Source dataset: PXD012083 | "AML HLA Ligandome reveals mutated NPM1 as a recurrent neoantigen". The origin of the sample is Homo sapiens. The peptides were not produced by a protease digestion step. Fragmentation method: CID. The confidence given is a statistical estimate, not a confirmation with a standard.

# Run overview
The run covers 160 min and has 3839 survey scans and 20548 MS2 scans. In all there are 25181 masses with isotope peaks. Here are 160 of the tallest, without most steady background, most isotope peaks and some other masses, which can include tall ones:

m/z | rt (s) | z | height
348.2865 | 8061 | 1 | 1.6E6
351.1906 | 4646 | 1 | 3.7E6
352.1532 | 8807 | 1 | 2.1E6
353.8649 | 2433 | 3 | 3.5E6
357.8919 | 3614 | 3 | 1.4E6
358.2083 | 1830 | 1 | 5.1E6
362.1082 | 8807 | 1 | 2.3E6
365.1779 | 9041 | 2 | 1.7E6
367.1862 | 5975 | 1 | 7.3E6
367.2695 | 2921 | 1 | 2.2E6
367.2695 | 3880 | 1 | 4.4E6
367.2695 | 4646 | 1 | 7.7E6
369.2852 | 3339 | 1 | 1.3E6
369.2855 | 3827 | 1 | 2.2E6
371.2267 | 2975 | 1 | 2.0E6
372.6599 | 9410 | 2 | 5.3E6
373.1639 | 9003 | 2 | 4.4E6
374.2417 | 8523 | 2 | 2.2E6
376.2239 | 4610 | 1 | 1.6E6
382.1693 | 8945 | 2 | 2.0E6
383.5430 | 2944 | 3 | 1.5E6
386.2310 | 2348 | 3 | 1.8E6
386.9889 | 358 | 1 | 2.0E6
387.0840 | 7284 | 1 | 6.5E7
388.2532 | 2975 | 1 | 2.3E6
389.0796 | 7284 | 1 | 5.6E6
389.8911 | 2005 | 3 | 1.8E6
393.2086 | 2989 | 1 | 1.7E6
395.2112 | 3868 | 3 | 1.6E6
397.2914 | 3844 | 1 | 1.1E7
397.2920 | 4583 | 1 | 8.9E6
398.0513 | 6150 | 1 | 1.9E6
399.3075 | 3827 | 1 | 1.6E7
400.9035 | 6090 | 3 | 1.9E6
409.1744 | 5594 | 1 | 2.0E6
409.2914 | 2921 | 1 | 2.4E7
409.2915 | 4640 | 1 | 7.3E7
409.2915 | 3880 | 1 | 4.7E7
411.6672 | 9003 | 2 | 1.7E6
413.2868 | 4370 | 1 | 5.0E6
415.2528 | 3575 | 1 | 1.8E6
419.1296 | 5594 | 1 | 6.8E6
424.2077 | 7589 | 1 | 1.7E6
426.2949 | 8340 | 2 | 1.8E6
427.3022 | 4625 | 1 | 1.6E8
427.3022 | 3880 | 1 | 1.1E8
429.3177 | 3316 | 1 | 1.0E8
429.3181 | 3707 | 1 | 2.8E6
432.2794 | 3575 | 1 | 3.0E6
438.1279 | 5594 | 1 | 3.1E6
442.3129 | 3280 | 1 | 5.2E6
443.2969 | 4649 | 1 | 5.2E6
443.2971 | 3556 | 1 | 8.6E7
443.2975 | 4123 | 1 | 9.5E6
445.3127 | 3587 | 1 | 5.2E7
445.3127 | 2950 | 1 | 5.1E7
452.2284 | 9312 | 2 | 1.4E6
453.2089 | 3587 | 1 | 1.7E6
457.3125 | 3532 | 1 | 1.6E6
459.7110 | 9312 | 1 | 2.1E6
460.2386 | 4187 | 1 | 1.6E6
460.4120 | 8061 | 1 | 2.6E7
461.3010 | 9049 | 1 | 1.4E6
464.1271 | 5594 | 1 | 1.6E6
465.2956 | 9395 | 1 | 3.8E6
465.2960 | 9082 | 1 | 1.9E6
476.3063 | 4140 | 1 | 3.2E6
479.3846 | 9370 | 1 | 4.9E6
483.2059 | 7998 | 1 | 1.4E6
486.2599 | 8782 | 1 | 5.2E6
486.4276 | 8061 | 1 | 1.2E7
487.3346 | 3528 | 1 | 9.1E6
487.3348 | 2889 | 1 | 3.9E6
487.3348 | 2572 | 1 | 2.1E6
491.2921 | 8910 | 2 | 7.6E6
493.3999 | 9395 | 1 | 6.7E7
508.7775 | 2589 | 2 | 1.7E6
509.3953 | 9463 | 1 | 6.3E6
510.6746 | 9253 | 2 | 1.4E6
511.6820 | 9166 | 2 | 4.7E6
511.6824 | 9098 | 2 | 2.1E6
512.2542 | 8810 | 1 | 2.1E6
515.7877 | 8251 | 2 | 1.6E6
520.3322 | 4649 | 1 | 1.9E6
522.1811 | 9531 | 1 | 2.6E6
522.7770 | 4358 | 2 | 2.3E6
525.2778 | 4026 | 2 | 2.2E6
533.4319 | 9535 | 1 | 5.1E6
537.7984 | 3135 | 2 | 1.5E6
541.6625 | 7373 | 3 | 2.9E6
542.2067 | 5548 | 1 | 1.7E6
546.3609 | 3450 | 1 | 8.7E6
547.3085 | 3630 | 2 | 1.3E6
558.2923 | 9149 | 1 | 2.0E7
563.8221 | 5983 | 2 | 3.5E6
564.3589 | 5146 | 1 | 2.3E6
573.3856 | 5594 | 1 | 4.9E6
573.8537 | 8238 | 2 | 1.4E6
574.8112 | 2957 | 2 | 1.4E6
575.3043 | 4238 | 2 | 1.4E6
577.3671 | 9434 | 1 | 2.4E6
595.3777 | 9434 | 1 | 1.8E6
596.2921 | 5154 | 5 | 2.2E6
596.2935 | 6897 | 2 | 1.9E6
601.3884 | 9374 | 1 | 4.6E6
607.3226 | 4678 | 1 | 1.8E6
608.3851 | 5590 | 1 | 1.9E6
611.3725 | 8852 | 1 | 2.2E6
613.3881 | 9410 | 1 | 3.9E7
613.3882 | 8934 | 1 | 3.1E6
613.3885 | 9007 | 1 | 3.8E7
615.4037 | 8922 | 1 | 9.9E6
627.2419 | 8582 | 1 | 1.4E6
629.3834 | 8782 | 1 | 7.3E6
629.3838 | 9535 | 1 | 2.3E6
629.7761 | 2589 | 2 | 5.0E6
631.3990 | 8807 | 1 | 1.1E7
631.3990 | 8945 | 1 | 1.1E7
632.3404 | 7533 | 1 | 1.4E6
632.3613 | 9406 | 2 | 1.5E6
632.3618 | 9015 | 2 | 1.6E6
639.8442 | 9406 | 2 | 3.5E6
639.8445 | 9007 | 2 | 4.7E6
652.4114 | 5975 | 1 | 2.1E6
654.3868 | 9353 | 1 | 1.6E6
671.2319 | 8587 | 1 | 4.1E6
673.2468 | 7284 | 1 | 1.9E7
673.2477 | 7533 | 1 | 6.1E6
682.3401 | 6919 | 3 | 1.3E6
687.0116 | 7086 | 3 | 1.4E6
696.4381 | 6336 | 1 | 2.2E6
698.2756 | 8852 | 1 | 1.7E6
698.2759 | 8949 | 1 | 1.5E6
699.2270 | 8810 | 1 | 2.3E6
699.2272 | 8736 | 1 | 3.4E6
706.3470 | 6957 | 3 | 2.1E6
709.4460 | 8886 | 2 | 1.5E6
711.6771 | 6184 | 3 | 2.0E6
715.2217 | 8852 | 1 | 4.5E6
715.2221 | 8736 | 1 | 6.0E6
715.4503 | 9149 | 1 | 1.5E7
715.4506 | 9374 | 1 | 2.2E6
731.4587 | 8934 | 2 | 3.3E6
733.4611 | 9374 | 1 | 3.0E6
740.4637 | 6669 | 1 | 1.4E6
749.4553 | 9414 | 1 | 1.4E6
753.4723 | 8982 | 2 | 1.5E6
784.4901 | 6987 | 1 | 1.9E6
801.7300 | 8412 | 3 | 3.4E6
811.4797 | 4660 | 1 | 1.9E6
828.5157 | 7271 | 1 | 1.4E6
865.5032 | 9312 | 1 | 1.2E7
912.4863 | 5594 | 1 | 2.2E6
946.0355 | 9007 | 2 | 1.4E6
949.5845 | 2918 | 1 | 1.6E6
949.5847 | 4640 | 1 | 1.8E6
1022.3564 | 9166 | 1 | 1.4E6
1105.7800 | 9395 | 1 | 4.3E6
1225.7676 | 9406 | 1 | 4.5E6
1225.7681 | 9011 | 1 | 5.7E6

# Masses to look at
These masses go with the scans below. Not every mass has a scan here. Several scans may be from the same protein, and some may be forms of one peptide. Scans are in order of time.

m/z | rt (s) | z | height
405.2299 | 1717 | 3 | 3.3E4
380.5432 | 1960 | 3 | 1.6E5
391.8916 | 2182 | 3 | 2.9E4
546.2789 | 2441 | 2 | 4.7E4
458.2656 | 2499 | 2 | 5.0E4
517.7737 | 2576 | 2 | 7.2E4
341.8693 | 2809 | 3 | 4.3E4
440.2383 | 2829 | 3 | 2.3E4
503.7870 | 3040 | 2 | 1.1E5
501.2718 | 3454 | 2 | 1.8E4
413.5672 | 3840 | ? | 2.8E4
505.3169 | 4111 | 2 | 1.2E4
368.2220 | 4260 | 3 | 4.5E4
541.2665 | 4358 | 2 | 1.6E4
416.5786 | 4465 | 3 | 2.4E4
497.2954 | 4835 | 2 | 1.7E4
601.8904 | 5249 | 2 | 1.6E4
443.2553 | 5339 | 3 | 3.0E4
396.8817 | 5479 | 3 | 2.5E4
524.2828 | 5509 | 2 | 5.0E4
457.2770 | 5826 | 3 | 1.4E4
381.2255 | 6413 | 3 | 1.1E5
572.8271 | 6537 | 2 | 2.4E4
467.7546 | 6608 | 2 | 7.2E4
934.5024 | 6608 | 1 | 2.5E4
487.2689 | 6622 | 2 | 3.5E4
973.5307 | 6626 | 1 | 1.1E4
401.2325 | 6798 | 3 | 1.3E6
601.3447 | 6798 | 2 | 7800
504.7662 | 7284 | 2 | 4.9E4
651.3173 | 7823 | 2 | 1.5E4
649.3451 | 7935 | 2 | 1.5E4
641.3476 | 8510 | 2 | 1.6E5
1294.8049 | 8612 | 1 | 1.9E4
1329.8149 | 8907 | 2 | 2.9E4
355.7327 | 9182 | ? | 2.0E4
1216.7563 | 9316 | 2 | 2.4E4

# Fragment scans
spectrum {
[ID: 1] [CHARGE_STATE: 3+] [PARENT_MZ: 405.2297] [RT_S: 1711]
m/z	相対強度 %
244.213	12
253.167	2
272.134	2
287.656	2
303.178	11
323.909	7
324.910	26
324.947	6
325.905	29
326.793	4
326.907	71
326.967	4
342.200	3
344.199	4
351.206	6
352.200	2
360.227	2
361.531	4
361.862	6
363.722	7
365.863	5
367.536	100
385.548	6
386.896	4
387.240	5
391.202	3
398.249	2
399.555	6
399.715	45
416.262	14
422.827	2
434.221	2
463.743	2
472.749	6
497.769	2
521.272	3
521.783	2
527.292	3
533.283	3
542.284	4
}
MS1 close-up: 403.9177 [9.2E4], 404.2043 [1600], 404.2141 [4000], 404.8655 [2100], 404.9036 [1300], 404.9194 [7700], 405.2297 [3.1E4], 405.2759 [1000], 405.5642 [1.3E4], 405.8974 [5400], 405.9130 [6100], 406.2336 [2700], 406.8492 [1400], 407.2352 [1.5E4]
Ions assigned: 253.167 is b2-NH3; 342.200 is b5^2; 344.199 is y5^2; 367.536 is y8^3; 391.202 is b6-NH3^2; 398.249 is b3; 399.555 is precursor-NH3^3; 399.715 is b6^2; 416.262 is y3; 463.743 is b7^2; 472.749 is y7^2; 527.292 is b4; 533.283 is b8-NH3^2; 542.284 is y8-NH3^2
Putative IDs:
* IRQERDQRL, near certain

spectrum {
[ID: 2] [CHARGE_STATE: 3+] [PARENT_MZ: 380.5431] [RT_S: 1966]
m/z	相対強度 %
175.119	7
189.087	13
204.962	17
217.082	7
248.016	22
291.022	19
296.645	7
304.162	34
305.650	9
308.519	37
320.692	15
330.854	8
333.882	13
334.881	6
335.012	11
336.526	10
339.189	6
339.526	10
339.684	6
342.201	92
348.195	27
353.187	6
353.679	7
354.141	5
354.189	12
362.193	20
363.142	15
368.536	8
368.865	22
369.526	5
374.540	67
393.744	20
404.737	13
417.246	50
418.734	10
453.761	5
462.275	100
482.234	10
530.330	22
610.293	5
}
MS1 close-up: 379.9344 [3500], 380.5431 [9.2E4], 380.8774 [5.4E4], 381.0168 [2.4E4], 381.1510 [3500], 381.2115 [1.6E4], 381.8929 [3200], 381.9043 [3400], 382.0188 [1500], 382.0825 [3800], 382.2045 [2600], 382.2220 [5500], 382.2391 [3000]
Ions assigned: 175.119 is y1; 189.087 is a2; 217.082 is b2; 296.645 is b5-H2O^2; 304.162 is y2; 305.650 is b5^2; 308.519 is y7^3; 320.692 is y5-H2O^2; 342.201 is y8^3; 353.187 is b6-H2O^2; 353.679 is b6-NH3^2; 354.141 is b3; 362.193 is b6^2; 374.540 is precursor-H2O^3; 393.744 is y6^2; 417.246 is y3; 418.734 is b7^2; 453.761 is y7-NH3^2; 462.275 is y7^2; 482.234 is b4; 530.330 is y4; 610.293 is b5
Putative IDs:
* DTHKQLLER, near certain

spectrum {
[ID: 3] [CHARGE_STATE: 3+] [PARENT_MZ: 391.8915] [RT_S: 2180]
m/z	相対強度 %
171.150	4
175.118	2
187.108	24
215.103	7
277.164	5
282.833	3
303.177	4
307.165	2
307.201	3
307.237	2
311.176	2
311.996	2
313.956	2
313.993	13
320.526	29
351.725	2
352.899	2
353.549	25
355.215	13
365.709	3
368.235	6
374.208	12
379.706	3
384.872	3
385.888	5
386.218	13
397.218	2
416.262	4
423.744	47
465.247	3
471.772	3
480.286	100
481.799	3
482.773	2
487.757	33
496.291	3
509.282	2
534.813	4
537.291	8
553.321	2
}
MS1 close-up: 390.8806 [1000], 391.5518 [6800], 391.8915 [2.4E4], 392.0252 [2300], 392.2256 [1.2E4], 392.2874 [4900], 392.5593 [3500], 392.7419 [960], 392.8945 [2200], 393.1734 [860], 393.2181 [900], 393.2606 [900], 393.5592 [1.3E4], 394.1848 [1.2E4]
Ions assigned: 175.118 is y1; 187.108 is a2; 215.103 is b2; 277.164 is y4^2; 282.833 is y6^3; 303.177 is y2; 311.176 is b5^2; 320.526 is y7^3; 353.549 is y8^3; 355.215 is y5^2; 379.706 is b6^2; 385.888 is precursor-H2O^3; 386.218 is precursor-NH3^3; 416.262 is y3; 423.744 is y6^2; 465.247 is b4; 471.772 is y7-NH3^2; 480.286 is y7^2; 553.321 is y4
Putative IDs:
* DVLHRHLQR, near certain

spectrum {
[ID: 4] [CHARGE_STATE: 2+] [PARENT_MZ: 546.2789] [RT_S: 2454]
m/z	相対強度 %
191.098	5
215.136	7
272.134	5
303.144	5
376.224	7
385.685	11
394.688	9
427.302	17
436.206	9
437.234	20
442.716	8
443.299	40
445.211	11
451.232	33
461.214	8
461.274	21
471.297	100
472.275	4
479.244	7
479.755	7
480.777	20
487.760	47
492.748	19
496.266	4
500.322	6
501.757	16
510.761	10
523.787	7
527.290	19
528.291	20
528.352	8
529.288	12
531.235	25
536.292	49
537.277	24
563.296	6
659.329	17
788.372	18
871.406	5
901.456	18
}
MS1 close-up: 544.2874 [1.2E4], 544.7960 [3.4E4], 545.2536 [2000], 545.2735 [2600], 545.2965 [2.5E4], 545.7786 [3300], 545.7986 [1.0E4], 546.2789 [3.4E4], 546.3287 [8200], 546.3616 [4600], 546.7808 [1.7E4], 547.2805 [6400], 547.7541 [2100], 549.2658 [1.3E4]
Ions assigned: 272.134 is b2; 385.685 is b6-H2O^2; 394.688 is b6^2; 442.716 is b7-NH3^2; 451.232 is b7^2; 472.275 is internal KEIT; 479.755 is y8-H2O^2; 492.748 is b8-H2O^2; 501.757 is b8^2; 531.235 is b4; 537.277 is precursor-H2O^2; 659.329 is b5; 788.372 is b6; 901.456 is b7
Putative IDs:
* DRMQKEITA, near certain

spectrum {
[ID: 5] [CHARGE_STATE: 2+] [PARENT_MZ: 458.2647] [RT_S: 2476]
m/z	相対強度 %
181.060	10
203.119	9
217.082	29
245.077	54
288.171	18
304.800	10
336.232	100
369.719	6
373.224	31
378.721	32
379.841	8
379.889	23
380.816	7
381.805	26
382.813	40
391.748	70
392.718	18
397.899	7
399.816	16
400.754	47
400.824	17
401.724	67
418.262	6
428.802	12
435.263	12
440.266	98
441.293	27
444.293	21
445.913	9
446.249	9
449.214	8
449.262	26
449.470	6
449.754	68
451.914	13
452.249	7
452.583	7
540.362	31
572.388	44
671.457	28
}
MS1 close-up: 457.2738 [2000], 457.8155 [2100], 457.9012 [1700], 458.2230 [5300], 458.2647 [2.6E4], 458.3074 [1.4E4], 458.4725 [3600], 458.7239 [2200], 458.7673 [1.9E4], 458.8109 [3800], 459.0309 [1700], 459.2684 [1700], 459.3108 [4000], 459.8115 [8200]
Ions assigned: 217.082 is a2; 245.077 is b2; 336.232 is y6^2; 391.748 is y7-H2O^2; 392.718 is b7^2; 400.754 is y7^2; 441.293 is internal VKRG; 444.293 is y4; 449.262 is precursor-H2O^2; 449.754 is precursor-NH3^2; 572.388 is y5; 671.457 is y6
Putative IDs:
* DEVKRGVL, near certain

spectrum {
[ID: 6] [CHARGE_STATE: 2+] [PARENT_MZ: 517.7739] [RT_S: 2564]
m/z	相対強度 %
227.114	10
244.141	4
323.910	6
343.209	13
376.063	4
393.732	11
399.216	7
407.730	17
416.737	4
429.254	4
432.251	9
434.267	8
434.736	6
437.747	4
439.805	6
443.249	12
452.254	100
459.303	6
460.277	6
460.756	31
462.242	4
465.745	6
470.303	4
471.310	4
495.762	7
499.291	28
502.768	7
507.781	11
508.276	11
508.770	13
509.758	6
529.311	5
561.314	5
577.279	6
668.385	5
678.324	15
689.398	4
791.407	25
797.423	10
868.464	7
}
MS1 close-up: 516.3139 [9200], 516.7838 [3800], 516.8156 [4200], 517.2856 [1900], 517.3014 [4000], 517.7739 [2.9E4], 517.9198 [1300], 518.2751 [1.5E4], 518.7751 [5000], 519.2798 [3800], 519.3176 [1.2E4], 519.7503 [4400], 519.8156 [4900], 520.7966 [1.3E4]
Ions assigned: 227.114 is b2-NH3; 244.141 is b2; 343.209 is b6^2; 399.216 is b7-NH3^2; 407.730 is b7^2; 434.736 is b8-NH3^2; 443.249 is b8^2; 465.745 is y8-NH3^2; 508.770 is precursor-H2O^2; 529.311 is b5; 577.279 is y5; 668.385 is b6-NH3; 678.324 is y6; 791.407 is y7; 797.423 is b7-NH3; 868.464 is b8-NH3
Putative IDs:
* SRLTAREAM, near certain

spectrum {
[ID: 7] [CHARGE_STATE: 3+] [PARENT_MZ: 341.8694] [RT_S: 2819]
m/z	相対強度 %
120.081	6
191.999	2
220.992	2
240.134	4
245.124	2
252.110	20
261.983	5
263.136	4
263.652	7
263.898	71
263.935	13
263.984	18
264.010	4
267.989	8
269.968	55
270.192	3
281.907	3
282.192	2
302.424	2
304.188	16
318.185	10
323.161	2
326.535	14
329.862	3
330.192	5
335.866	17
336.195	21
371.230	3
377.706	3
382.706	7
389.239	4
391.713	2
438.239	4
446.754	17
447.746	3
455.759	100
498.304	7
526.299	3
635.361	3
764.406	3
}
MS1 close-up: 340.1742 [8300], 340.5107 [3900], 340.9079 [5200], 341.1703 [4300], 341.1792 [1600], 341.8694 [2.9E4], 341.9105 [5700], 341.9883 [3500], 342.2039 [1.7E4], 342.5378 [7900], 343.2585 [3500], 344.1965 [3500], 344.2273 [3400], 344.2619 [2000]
Ions assigned: 263.652 is y4^2; 270.192 is b2; 318.185 is b5^2; 335.866 is precursor-H2O^3; 336.195 is precursor-NH3^3; 371.230 is y3-H2O; 377.706 is y6^2; 382.706 is b6^2; 389.239 is y3; 438.239 is b7-NH3^2; 446.754 is b7^2; 455.759 is y7^2; 498.304 is b4; 526.299 is y4; 635.361 is b5; 764.406 is b6
Putative IDs:
* LRVEHEKL, near certain

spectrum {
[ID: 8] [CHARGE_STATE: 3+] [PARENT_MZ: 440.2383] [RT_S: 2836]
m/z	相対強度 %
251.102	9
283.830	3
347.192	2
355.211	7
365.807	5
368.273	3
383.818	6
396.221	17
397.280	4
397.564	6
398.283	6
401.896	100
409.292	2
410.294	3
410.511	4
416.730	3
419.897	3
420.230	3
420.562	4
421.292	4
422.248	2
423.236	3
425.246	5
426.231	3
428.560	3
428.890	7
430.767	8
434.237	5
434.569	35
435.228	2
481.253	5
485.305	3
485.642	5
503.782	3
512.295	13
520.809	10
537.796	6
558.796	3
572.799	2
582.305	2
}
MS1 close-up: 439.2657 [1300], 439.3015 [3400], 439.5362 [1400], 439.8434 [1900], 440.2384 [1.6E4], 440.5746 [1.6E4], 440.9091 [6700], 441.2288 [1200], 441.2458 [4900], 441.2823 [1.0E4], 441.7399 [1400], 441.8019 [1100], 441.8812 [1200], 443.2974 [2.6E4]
Ions assigned: 251.102 is a2; 401.896 is y8^3; 430.767 is y6-NH3^2; 434.237 is precursor-H2O^3; 434.569 is precursor-NH3^3; 512.295 is y7-NH3^2; 520.809 is y7^2; 572.799 is b8^2
Putative IDs:
* DYYKRYRVR, very likely

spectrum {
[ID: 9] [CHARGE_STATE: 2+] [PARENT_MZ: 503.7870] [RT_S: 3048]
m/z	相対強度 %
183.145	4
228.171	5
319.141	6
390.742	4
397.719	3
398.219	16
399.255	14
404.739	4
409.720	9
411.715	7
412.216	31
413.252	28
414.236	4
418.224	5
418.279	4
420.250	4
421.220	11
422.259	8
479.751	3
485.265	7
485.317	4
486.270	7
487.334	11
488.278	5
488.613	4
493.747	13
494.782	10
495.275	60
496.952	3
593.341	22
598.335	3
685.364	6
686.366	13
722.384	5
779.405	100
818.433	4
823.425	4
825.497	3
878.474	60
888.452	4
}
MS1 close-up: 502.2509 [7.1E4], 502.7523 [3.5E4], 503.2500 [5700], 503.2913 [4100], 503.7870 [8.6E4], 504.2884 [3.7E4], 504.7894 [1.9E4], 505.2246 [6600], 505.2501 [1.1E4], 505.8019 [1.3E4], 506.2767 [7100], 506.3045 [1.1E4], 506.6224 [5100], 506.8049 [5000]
Ions assigned: 228.171 is b2; 404.739 is b8-NH3^2; 413.252 is b8^2; 414.236 is b4; 494.782 is precursor-H2O^2; 495.275 is precursor-NH3^2; 593.341 is y5; 722.384 is y6; 779.405 is y7; 825.497 is b8; 878.474 is y8
Putative IDs:
* KVGEARALY, near certain

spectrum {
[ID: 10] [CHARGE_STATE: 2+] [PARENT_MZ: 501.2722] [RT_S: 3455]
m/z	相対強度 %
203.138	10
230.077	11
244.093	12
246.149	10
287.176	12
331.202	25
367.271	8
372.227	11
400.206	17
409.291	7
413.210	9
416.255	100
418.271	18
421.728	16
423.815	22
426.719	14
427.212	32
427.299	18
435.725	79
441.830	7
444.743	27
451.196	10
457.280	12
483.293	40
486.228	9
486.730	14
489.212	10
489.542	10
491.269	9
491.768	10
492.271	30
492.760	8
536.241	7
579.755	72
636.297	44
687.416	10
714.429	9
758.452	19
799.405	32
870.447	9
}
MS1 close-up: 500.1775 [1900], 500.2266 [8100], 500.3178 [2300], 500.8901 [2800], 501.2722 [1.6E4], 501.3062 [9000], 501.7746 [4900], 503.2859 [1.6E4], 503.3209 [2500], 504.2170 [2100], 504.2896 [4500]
Ions assigned: 203.138 is y2; 244.093 is b2; 400.206 is b7^2; 426.719 is b8-H2O^2; 427.212 is b8-NH3^2; 435.725 is b8^2; 492.271 is precursor-H2O^2; 492.760 is precursor-NH3^2; 687.416 is y6; 758.452 is y7; 799.405 is b7; 870.447 is b8
Putative IDs:
* QDAARKEAL, likely

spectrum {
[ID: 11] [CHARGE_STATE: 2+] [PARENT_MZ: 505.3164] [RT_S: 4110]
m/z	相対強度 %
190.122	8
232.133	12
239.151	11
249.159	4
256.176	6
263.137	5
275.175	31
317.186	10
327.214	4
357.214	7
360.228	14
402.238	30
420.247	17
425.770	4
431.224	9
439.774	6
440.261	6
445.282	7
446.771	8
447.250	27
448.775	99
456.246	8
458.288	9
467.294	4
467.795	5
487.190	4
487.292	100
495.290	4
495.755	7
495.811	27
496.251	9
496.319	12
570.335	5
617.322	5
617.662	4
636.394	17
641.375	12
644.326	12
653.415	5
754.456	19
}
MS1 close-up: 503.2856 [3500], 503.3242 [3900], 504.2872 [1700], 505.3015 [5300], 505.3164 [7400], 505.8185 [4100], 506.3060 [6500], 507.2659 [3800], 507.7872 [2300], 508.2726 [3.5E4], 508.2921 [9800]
Ions assigned: 239.151 is b2-NH3; 249.159 is b5^2; 256.176 is b2; 327.214 is b6^2; 357.214 is y3; 439.774 is b8^2; 496.319 is precursor-H2O^2; 570.335 is y5; 636.394 is b6-NH3; 641.375 is y6; 653.415 is b6; 754.456 is y7
Putative IDs:
* VRLAGRPQL, near certain

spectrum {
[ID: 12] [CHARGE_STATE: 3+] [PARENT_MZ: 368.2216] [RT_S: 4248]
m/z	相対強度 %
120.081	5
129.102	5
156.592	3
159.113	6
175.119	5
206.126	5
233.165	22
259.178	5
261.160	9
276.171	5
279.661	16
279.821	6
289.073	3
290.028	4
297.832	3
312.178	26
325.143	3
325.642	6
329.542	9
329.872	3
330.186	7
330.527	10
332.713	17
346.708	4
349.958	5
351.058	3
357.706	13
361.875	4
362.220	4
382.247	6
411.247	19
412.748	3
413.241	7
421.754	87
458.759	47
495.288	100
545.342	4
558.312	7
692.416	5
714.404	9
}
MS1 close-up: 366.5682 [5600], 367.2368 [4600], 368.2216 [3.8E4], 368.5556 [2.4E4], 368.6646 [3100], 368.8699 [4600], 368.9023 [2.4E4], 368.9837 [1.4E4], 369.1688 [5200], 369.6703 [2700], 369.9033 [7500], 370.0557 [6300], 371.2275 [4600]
Ions assigned: 120.081 is immonium F; 156.592 is y2^2; 175.119 is y1; 206.126 is y3^2; 233.165 is a2; 261.160 is b2; 276.171 is internal FK; 279.661 is y4^2; 312.178 is y2; 330.527 is y8^3; 346.708 is b6^2; 357.706 is y6^2; 362.220 is precursor-H2O^3; 411.247 is y3; 413.241 is y7-NH3^2; 421.754 is y7^2; 495.288 is y8^2; 545.342 is b5; 558.312 is y4; 692.416 is b6; 714.404 is y6
Putative IDs:
* IFKGVFVHR, near certain

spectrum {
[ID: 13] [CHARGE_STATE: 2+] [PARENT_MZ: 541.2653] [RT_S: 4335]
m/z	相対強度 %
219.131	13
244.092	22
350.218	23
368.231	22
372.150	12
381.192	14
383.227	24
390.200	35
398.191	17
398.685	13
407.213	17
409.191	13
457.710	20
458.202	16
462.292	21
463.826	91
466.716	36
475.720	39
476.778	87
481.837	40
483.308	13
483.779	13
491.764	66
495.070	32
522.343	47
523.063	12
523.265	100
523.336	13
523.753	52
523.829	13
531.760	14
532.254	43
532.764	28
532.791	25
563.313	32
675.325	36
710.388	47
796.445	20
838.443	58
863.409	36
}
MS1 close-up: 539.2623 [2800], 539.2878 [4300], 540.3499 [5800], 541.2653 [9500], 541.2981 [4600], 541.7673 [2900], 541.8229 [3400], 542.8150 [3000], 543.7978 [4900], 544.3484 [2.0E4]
Ions assigned: 219.131 is y2; 244.092 is b2; 372.150 is b3; 407.213 is y4; 466.716 is b8-H2O^2; 475.720 is b8^2; 532.254 is precursor-H2O^2; 532.764 is precursor-NH3^2; 563.313 is y5; 675.325 is b5; 710.388 is y6; 838.443 is y7; 863.409 is b7
Putative IDs:
* DQQFRTSSL, near certain

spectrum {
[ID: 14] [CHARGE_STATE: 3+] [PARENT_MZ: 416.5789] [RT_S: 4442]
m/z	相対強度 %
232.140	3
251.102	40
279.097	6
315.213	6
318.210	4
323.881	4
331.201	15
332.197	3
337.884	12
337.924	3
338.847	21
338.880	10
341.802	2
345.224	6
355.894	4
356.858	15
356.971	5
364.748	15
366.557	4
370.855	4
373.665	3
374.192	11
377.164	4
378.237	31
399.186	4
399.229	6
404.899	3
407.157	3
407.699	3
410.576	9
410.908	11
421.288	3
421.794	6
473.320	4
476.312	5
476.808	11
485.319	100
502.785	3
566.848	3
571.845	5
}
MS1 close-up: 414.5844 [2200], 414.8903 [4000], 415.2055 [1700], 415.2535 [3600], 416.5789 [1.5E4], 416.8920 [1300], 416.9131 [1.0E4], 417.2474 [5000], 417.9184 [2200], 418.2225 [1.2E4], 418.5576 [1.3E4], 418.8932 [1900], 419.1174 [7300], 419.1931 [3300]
Ions assigned: 232.140 is y2; 251.102 is a2; 279.097 is b2; 315.213 is y5^2; 323.881 is y8^3; 345.224 is y3; 364.748 is y6^2; 378.237 is y9^3; 407.157 is b3; 410.576 is precursor-H2O^3; 410.908 is precursor-NH3^3; 421.288 is y7^2; 473.320 is y4; 476.808 is y8-NH3^2; 485.319 is y8^2; 566.848 is y9^2
Putative IDs:
* DYQLVRKLGR, near certain

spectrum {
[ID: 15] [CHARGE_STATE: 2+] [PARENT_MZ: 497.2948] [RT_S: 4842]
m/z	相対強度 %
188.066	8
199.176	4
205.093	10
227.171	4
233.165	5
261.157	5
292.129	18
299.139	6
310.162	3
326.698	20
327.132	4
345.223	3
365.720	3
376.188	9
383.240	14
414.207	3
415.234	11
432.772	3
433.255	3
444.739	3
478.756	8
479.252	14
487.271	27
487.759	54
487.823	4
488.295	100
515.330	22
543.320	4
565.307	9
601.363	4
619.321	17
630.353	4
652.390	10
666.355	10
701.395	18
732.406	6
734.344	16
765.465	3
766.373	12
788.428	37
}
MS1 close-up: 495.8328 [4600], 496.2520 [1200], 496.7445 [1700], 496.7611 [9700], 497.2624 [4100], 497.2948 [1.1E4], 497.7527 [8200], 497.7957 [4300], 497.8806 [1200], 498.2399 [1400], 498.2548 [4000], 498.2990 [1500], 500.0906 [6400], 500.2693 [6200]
Ions assigned: 326.698 is y6^2; 345.223 is y3; 383.240 is y7^2; 432.772 is y8^2; 479.252 is b4; 488.295 is precursor-H2O^2; 515.330 is y5; 652.390 is y6; 765.465 is y7
Putative IDs:
* EVLHGLIGR, near certain

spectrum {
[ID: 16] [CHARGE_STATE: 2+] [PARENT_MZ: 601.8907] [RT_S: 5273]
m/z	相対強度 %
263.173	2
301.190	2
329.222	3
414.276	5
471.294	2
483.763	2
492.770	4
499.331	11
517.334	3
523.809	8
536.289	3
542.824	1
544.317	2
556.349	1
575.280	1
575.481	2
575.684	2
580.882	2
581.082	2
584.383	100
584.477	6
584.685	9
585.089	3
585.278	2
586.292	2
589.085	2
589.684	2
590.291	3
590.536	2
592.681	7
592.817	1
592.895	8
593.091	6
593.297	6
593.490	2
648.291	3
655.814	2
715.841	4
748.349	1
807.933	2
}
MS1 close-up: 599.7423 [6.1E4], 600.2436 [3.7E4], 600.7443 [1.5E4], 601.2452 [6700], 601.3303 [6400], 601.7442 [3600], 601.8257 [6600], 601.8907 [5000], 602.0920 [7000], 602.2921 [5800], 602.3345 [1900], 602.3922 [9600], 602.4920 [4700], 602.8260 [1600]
Ions assigned: -
Putative IDs: not identified

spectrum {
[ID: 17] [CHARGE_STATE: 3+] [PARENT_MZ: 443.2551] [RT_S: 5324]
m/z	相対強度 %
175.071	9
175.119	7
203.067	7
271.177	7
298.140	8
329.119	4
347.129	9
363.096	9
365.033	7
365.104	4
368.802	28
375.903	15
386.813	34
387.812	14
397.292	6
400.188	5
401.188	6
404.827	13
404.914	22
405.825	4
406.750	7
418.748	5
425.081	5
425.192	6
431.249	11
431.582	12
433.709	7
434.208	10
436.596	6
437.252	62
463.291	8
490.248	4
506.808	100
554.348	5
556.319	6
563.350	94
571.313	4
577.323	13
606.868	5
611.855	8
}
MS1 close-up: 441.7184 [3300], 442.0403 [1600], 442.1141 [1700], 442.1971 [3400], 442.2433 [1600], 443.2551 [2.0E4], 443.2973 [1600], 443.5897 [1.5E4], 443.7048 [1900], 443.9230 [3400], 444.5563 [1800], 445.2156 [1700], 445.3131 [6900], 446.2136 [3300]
Ions assigned: 175.071 is a2; 175.119 is y1; 203.067 is b2; 298.140 is b3-H2O; 375.903 is y9^3; 404.914 is y10^3; 406.750 is y6^2; 437.252 is precursor-H2O^3; 463.291 is y7^2; 506.808 is y8^2; 554.348 is y9-H2O^2; 563.350 is y9^2; 571.313 is y4; 577.323 is b10^2; 606.868 is y10^2
Putative IDs:
* DSLSLLKKMHR, near certain

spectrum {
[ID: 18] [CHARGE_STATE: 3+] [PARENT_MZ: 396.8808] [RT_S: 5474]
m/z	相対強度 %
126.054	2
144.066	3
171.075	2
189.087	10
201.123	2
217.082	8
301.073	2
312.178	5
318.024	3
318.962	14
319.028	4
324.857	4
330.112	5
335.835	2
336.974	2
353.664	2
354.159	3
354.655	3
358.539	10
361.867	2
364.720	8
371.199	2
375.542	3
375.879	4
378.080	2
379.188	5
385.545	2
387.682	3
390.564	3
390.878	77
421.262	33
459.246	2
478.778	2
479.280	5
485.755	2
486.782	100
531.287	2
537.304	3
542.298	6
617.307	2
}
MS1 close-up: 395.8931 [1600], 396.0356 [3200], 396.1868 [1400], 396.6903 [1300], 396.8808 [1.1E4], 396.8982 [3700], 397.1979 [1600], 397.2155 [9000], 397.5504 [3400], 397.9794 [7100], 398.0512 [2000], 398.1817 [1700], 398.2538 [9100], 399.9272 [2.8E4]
Ions assigned: 189.087 is a2; 217.082 is b2; 312.178 is y2; 324.857 is y7^3; 330.112 is b3-H2O; 358.539 is y8^3; 364.720 is y5^2; 390.878 is precursor-H2O^3; 421.262 is y6^2; 459.246 is y3; 486.782 is y7^2; 537.304 is y8^2; 617.307 is b5
Putative IDs:
* DTMIRIFHR, near certain

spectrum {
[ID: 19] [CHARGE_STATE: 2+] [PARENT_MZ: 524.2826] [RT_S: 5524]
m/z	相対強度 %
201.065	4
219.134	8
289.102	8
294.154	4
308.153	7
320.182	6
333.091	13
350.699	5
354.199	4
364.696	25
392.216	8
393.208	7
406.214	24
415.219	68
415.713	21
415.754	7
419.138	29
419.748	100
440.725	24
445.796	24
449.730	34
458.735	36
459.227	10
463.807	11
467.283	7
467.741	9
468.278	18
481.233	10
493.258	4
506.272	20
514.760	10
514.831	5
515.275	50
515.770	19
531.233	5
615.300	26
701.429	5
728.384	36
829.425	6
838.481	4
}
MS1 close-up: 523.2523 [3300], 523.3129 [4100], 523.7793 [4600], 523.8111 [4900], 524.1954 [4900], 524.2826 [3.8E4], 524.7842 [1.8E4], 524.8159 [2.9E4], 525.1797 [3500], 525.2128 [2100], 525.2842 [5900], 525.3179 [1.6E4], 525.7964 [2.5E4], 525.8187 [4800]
Ions assigned: 219.134 is y2; 308.153 is b5^2; 320.182 is y3; 364.696 is b6^2; 406.214 is b7-H2O^2; 415.219 is b7^2; 449.730 is b8-H2O^2; 458.735 is b8^2; 515.275 is precursor-H2O^2; 515.770 is precursor-NH3^2; 615.300 is b5; 728.384 is b6; 829.425 is b7
Putative IDs:
* SRFSHLTSL, near certain

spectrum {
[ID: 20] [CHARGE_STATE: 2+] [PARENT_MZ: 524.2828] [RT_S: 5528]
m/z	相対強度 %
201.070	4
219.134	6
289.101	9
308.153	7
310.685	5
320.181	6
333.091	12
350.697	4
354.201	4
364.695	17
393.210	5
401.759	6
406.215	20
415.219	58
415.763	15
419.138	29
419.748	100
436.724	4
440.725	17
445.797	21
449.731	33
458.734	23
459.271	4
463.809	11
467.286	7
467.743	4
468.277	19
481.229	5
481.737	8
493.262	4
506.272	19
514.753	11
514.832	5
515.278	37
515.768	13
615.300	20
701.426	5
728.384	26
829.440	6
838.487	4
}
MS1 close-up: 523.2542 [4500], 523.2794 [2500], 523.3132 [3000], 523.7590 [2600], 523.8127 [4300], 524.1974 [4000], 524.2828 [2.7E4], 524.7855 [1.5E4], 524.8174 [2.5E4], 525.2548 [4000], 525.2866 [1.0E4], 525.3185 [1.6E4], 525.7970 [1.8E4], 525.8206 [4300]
Same precursor as scan 19 and at about the same time. The peaks in common include that scan's b5, b5^2, b6, b6^2, b7^2, b8^2, y2 and y3.
Ions assigned: 219.134 is y2; 308.153 is b5^2; 320.181 is y3; 364.695 is b6^2; 406.215 is b7-H2O^2; 415.219 is b7^2; 449.731 is b8-H2O^2; 458.734 is b8^2; 515.278 is precursor-H2O^2; 515.768 is precursor-NH3^2; 615.300 is b5; 728.384 is b6
Putative IDs:
* SRFSHLTSL, near certain

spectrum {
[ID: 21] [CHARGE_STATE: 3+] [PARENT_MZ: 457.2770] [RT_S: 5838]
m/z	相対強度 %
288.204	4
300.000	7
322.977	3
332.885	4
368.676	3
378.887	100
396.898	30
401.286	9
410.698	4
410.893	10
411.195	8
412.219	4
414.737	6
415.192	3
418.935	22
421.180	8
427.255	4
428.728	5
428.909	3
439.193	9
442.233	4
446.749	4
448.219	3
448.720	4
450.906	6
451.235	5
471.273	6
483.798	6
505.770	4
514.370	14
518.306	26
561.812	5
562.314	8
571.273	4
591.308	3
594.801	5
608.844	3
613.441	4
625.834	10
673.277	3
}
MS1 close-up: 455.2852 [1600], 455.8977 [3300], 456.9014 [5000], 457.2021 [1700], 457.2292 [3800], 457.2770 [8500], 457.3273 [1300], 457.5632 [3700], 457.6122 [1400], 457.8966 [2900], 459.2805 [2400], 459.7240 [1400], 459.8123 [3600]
Ions assigned: 288.204 is y2; 401.286 is y3; 418.935 is y10^3; 427.255 is y7-H2O^2; 428.728 is b7^2; 514.370 is y4; 613.441 is y5
Putative IDs:
* DVRKEEVLILR, likely
* ERLTQEVLLLR, long shot
More than one sequence is compatible with the scan.

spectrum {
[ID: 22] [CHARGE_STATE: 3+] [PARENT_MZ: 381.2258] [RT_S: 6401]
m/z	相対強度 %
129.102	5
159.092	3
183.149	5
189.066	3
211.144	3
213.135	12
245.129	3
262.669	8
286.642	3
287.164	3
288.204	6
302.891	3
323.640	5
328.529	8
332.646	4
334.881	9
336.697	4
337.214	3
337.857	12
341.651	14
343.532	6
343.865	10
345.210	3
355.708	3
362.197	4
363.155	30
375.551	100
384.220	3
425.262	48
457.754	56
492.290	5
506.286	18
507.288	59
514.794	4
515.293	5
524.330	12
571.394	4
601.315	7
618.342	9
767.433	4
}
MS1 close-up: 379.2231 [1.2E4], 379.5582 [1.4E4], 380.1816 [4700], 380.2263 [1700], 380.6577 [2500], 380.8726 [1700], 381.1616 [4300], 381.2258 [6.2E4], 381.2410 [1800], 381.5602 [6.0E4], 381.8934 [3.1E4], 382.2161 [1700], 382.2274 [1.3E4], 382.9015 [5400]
Ions assigned: 159.092 is immonium W; 211.144 is b2-NH3; 213.135 is y3^2; 262.669 is y4^2; 288.204 is y2; 355.708 is y5^2; 375.551 is precursor-NH3^3; 384.220 is y6^2; 425.262 is y3; 457.754 is y7^2; 507.288 is y8^2; 524.330 is y4; 601.315 is b5-NH3; 618.342 is b5; 767.433 is y6
Putative IDs:
* KVFGWVHRL, near certain

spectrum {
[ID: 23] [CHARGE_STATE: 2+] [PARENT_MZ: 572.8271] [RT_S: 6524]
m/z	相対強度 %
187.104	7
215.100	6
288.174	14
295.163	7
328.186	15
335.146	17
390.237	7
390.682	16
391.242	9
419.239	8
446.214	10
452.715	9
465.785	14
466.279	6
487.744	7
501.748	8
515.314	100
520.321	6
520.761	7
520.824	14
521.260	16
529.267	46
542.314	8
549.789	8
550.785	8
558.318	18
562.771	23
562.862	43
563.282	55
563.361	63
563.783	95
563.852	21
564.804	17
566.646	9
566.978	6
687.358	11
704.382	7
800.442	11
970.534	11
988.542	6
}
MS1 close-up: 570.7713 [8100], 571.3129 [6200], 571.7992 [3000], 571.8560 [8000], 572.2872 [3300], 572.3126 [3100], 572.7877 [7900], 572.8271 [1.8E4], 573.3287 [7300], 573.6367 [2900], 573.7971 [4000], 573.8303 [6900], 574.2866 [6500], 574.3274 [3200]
Ions assigned: 215.100 is b2; 288.174 is y4^2; 328.186 is b3; 515.314 is y8^2; 558.318 is y4-NH3; 687.358 is y5-NH3; 704.382 is y5; 800.442 is y6-NH3; 970.534 is b8
Putative IDs:
* DVLLEPFRR, near certain

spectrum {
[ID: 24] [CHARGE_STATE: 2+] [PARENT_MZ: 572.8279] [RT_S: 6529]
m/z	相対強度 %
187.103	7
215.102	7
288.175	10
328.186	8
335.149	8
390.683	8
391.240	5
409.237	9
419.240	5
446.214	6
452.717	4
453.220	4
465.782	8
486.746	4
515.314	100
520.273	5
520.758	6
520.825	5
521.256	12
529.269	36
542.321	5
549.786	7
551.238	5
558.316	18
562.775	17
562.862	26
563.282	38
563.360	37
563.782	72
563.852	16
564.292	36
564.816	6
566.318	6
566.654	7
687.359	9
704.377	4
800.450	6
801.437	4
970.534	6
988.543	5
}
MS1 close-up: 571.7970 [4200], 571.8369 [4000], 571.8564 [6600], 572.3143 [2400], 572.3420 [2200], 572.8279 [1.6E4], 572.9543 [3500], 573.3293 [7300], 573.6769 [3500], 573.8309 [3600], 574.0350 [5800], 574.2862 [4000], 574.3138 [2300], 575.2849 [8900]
Same precursor as scan 23 and at about the same time. Shared peaks include scan 23's b2, b3, b8, y4^2, y5 and y8^2.
Ions assigned: 215.102 is b2; 288.175 is y4^2; 328.186 is b3; 409.237 is y6^2; 465.782 is y7^2; 515.314 is y8^2; 558.316 is y4-NH3; 687.359 is y5-NH3; 704.377 is y5; 970.534 is b8
Putative IDs:
* DVLLEPFRR, near certain

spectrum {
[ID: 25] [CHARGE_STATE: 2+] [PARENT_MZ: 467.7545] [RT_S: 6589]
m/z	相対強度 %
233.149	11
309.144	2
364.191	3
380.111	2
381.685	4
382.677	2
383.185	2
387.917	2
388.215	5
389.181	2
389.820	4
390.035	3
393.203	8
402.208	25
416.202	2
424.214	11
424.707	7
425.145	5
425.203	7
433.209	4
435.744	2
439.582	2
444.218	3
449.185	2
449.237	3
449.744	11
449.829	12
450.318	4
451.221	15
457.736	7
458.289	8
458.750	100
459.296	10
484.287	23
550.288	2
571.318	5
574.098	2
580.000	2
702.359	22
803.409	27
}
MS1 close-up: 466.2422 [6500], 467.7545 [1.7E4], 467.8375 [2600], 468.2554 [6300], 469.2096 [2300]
Ions assigned: 233.149 is y2; 364.191 is y3; 393.203 is b7-H2O^2; 402.208 is b7^2; 433.209 is y4-H2O; 451.221 is y4; 458.750 is precursor-H2O^2; 484.287 is b4; 550.288 is y5; 571.318 is b5; 702.359 is b6; 803.409 is b7
Putative IDs:
* DRIVSMTL, near certain

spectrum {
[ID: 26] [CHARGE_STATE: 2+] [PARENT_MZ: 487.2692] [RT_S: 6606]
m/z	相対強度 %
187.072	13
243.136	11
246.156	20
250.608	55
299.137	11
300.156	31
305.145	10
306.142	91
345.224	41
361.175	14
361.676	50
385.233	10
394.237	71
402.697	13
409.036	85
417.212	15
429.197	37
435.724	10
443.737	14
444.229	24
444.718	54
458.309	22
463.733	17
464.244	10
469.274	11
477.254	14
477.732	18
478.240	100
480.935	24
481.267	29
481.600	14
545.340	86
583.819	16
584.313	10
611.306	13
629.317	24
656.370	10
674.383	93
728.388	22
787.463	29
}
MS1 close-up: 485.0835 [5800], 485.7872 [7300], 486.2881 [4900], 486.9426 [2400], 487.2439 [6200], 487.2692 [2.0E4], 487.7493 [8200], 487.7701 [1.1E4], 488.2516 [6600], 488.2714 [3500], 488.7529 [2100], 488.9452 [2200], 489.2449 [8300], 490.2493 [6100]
Ions assigned: 187.072 is b2; 243.136 is internal LE; 246.156 is y2; 300.156 is b3; 345.224 is y3; 385.233 is y7-H2O^2; 394.237 is y7^2; 429.197 is b4; 458.309 is y4; 545.340 is y5; 611.306 is b6-H2O; 629.317 is b6; 656.370 is y6-H2O; 674.383 is y6; 728.388 is b7; 787.463 is y7
Putative IDs:
* DALESLVAR, near certain

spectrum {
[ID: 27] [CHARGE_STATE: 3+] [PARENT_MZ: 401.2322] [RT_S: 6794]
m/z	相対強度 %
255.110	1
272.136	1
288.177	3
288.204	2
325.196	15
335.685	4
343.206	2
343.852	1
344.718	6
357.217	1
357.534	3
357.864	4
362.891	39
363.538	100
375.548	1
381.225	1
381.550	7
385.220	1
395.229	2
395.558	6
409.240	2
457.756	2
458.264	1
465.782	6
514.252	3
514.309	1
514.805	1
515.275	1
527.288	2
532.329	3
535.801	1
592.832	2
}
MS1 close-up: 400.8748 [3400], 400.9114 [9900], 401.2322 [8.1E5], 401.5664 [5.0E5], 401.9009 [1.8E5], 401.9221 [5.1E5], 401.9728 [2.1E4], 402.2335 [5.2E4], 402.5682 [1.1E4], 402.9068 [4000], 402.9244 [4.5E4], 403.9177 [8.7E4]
Ions assigned: 255.110 is b2-NH3; 272.136 is b2; 288.204 is y2; 335.685 is b5^2; 344.718 is y5^2; 362.891 is y8^3; 385.220 is b3; 395.229 is precursor-H2O^3; 395.558 is precursor-NH3^3; 409.240 is y6^2; 465.782 is y7^2; 527.288 is b8-NH3^2; 532.329 is y4; 535.801 is b8^2
Putative IDs:
* DRIERMLRL, near certain

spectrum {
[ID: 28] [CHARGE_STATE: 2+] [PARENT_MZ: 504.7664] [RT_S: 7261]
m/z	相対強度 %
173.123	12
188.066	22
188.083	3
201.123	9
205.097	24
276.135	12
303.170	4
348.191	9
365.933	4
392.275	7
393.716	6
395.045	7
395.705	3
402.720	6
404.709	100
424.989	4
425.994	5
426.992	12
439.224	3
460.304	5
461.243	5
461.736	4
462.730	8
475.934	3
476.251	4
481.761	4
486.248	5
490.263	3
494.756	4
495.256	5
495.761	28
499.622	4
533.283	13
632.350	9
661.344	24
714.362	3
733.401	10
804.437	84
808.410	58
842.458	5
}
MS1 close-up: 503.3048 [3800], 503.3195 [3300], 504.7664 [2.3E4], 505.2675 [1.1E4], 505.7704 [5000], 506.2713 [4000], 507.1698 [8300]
Ions assigned: 201.123 is b2; 205.097 is y1; 276.135 is y2; 348.191 is b3; 393.716 is b7-H2O^2; 395.705 is y6-H2O^2; 402.720 is b7^2; 404.709 is y6^2; 476.251 is b4; 495.761 is precursor-H2O^2; 533.283 is y4; 632.350 is b5; 661.344 is y5; 733.401 is b6; 804.437 is b7; 808.410 is y6
Putative IDs:
* SLFQRTAW, near certain

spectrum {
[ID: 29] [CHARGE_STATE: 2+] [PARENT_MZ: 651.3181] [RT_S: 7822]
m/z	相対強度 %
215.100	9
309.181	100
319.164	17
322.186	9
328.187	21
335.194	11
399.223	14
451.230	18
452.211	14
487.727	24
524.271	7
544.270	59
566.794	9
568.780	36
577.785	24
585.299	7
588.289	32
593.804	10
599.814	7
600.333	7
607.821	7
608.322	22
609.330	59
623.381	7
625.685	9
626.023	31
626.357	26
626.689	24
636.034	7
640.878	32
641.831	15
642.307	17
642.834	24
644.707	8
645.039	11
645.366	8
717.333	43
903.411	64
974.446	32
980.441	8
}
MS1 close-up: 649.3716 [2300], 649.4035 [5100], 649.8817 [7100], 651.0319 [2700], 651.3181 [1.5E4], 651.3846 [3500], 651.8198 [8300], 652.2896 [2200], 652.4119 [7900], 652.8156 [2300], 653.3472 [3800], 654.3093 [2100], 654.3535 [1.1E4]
Ions assigned: 215.100 is b2; 322.186 is y2; 328.187 is b3; 399.223 is b4; 451.230 is y3; 452.211 is y6^2; 487.727 is y7^2; 544.270 is y8^2; 568.780 is b9^2; 585.299 is b5; 588.289 is y4; 593.804 is y9^2; 642.307 is precursor-H2O^2; 717.333 is y5; 903.411 is y6; 974.446 is y7; 980.441 is b8
Putative IDs:
* DVLAWEHERF, near certain

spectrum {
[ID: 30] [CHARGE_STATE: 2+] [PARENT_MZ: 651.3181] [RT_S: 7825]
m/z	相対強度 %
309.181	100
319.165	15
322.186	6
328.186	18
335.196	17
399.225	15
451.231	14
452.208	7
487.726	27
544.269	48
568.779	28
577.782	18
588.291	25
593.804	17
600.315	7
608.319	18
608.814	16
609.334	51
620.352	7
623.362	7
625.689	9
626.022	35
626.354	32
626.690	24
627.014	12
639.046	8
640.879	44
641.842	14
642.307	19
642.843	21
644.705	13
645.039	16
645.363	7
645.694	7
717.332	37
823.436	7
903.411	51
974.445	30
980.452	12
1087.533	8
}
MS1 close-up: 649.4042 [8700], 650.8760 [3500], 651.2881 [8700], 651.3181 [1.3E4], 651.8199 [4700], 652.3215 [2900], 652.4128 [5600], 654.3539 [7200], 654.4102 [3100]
The same precursor as scan 29 and at about the same time. The peaks in common include scan 29's y4, y5, y6, y6^2, y7, y7^2, y8^2 and y9^2.
Ions assigned: 322.186 is y2; 328.186 is b3; 399.225 is b4; 451.231 is y3; 452.208 is y6^2; 487.726 is y7^2; 544.269 is y8^2; 568.779 is b9^2; 588.291 is y4; 593.804 is y9^2; 642.307 is precursor-H2O^2; 717.332 is y5; 903.411 is y6; 974.445 is y7; 980.452 is b8; 1087.533 is y8
Putative IDs:
* DVLAWEHERF, near certain

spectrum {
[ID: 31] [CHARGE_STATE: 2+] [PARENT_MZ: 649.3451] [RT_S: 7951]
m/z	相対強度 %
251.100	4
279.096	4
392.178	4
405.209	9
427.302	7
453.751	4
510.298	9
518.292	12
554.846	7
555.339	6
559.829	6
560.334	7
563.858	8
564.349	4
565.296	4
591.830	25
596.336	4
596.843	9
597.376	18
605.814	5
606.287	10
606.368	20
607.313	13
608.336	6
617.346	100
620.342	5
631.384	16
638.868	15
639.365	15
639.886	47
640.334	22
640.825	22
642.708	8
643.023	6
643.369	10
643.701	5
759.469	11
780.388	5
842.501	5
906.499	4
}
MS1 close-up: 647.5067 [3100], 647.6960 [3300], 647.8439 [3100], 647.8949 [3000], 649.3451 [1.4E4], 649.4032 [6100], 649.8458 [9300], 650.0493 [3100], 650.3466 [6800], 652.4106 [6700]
Ions assigned: 251.100 is a2; 279.096 is b2; 392.178 is b3; 405.209 is y3; 453.751 is y7^2; 510.298 is y8^2; 518.292 is y4; 559.829 is y9-CH4SO^2; 560.334 is y9-CH4SO^2 13C; 591.830 is y9^2; 617.346 is precursor-CH4SO^2; 631.384 is y5; 640.334 is precursor-H2O^2; 640.825 is precursor-NH3^2; 759.469 is y6; 780.388 is b6; 842.501 is y7-CH4SO; 906.499 is y7
Putative IDs:
* DYLM[+15.9949]KILTER, near certain

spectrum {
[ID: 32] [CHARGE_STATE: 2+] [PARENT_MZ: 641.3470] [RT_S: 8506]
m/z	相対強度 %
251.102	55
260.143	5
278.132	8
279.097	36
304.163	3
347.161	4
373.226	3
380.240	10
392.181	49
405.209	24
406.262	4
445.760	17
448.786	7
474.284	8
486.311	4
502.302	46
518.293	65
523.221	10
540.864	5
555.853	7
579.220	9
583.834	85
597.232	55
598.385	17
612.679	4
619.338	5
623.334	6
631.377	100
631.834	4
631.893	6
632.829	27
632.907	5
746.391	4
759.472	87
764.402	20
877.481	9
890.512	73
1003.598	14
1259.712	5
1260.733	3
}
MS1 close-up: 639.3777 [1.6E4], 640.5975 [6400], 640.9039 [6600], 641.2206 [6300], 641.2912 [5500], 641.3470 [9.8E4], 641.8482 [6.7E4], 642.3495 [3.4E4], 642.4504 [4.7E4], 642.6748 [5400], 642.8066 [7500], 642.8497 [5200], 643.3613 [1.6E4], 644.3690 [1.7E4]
Against scan 31, the neutral mass is about 16.00 Da lighter. Recurring here: that scan's b2, b3, y3, y4, y5 and y6. Shifted by that mass, divided by the ion's charge: that scan's b6 to 764.402, y7 to 890.512, y7^2 to 445.760, y8^2 to 502.302, y9^2 to 583.834.
Ions assigned: 251.102 is a2; 260.143 is internal MK; 279.097 is b2; 304.163 is y2; 373.226 is internal LMK; 380.240 is y6^2; 392.181 is b3; 405.209 is y3; 445.760 is y7^2; 486.311 is internal LMKI; 502.302 is y8^2; 518.293 is y4; 523.221 is b4; 583.834 is y9^2; 631.377 is y5; 632.829 is precursor-NH3^2; 746.391 is b6-H2O; 759.472 is y6; 764.402 is b6; 877.481 is b7; 890.512 is y7; 1003.598 is y8
Putative IDs:
* DYLMKILTER, near certain

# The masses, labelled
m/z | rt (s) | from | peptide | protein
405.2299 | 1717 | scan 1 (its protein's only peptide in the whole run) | IRQERDQRL | DNAJC17 (rests on one peptide)
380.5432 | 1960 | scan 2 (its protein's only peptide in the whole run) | DTHKQLLER | PAPSS1 (rests on one peptide)
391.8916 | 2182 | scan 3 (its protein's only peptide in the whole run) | DVLHRHLQR | CEP350 (rests on one peptide)
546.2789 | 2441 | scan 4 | DRMQKEITA | ACTG1 (or a close relative)
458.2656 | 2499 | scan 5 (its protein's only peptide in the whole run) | DEVKRGVL | MCM6 (rests on one peptide)
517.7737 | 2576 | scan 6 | SRLTAREAM | CSNK2A1 (or a close relative)
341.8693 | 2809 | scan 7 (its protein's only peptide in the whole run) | LRVEHEKL | KIF5B (rests on one peptide)
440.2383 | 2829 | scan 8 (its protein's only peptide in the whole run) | DYYKRYRVR | RBM4B (rests on one peptide)
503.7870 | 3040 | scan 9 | KVGEARALY | GPSM1 (or a close relative)
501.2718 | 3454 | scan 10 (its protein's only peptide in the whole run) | QDAARKEAL (uncertain) | LSM2, if the peptide is right (rests on one peptide)
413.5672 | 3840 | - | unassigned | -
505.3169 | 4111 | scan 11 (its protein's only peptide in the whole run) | VRLAGRPQL | TARBP1 (rests on one peptide)
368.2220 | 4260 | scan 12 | IFKGVFVHR | STAG2
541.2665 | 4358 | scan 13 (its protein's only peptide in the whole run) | DQQFRTSSL | GRB10 (rests on one peptide)
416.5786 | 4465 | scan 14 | DYQLVRKLGR | CSNK2A1 (or a close relative)
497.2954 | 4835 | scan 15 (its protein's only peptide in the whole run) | EVLHGLIGR | CERK (rests on one peptide)
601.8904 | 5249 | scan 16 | unassigned | -
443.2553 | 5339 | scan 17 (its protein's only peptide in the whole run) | DSLSLLKKMHR | VPS41 (rests on one peptide)
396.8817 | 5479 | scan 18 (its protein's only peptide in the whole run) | DTMIRIFHR | S100Z (rests on one peptide)
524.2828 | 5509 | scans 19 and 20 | SRFSHLTSL | LARP1
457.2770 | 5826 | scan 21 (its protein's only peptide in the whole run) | DVRKEEVLILR (uncertain) | MYO5A, if the peptide is right (rests on one peptide)
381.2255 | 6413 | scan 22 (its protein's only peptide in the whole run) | KVFGWVHRL | NARS1 (rests on one peptide)
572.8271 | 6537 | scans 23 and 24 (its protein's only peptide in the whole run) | DVLLEPFRR | AMACR (rests on one peptide)
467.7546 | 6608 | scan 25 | DRIVSMTL | STAG2 (or a close relative)
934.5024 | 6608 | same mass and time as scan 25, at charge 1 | DRIVSMTL | STAG2 (or a close relative)
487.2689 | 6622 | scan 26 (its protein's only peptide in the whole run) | DALESLVAR | USP10 (rests on one peptide)
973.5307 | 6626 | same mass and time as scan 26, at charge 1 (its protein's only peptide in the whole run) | DALESLVAR | USP10 (rests on one peptide)
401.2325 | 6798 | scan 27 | DRIERMLRL | HSP90B1
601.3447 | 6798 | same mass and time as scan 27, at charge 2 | DRIERMLRL | HSP90B1
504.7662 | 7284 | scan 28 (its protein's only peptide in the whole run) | SLFQRTAW | EIF2S1 (rests on one peptide)
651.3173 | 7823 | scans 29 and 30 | DVLAWEHERF | NCLN
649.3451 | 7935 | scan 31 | DYLM[+15.9949]KILTER | ACTG1 (or a close relative)
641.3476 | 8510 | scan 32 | DYLMKILTER | ACTG1 (or a close relative)
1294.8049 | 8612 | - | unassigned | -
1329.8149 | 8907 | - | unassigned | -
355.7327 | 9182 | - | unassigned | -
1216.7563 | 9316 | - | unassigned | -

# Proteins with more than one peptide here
- Scans 4, 31 and 32: 2 peptides of Actin, cytoplasmic 2 (ACTG1, P63261). These scans cover residues 187-196 and 311-319 of its 375 residues. Each could also come from a close relative.
- Scans 6 and 14: 2 peptides of Casein kinase II subunit alpha (CSNK2A1, P68400). These scans cover residues 38-47 and 311-319 of its 391 residues. Each could also come from a close relative.
- Scans 12 and 25: 2 peptides of Cohesin subunit SA-2 (STAG2, Q8N3U4). These scans cover residues 288-296 and 373-380 of its 1231 residues. 1 of the peptides could also come from a close relative.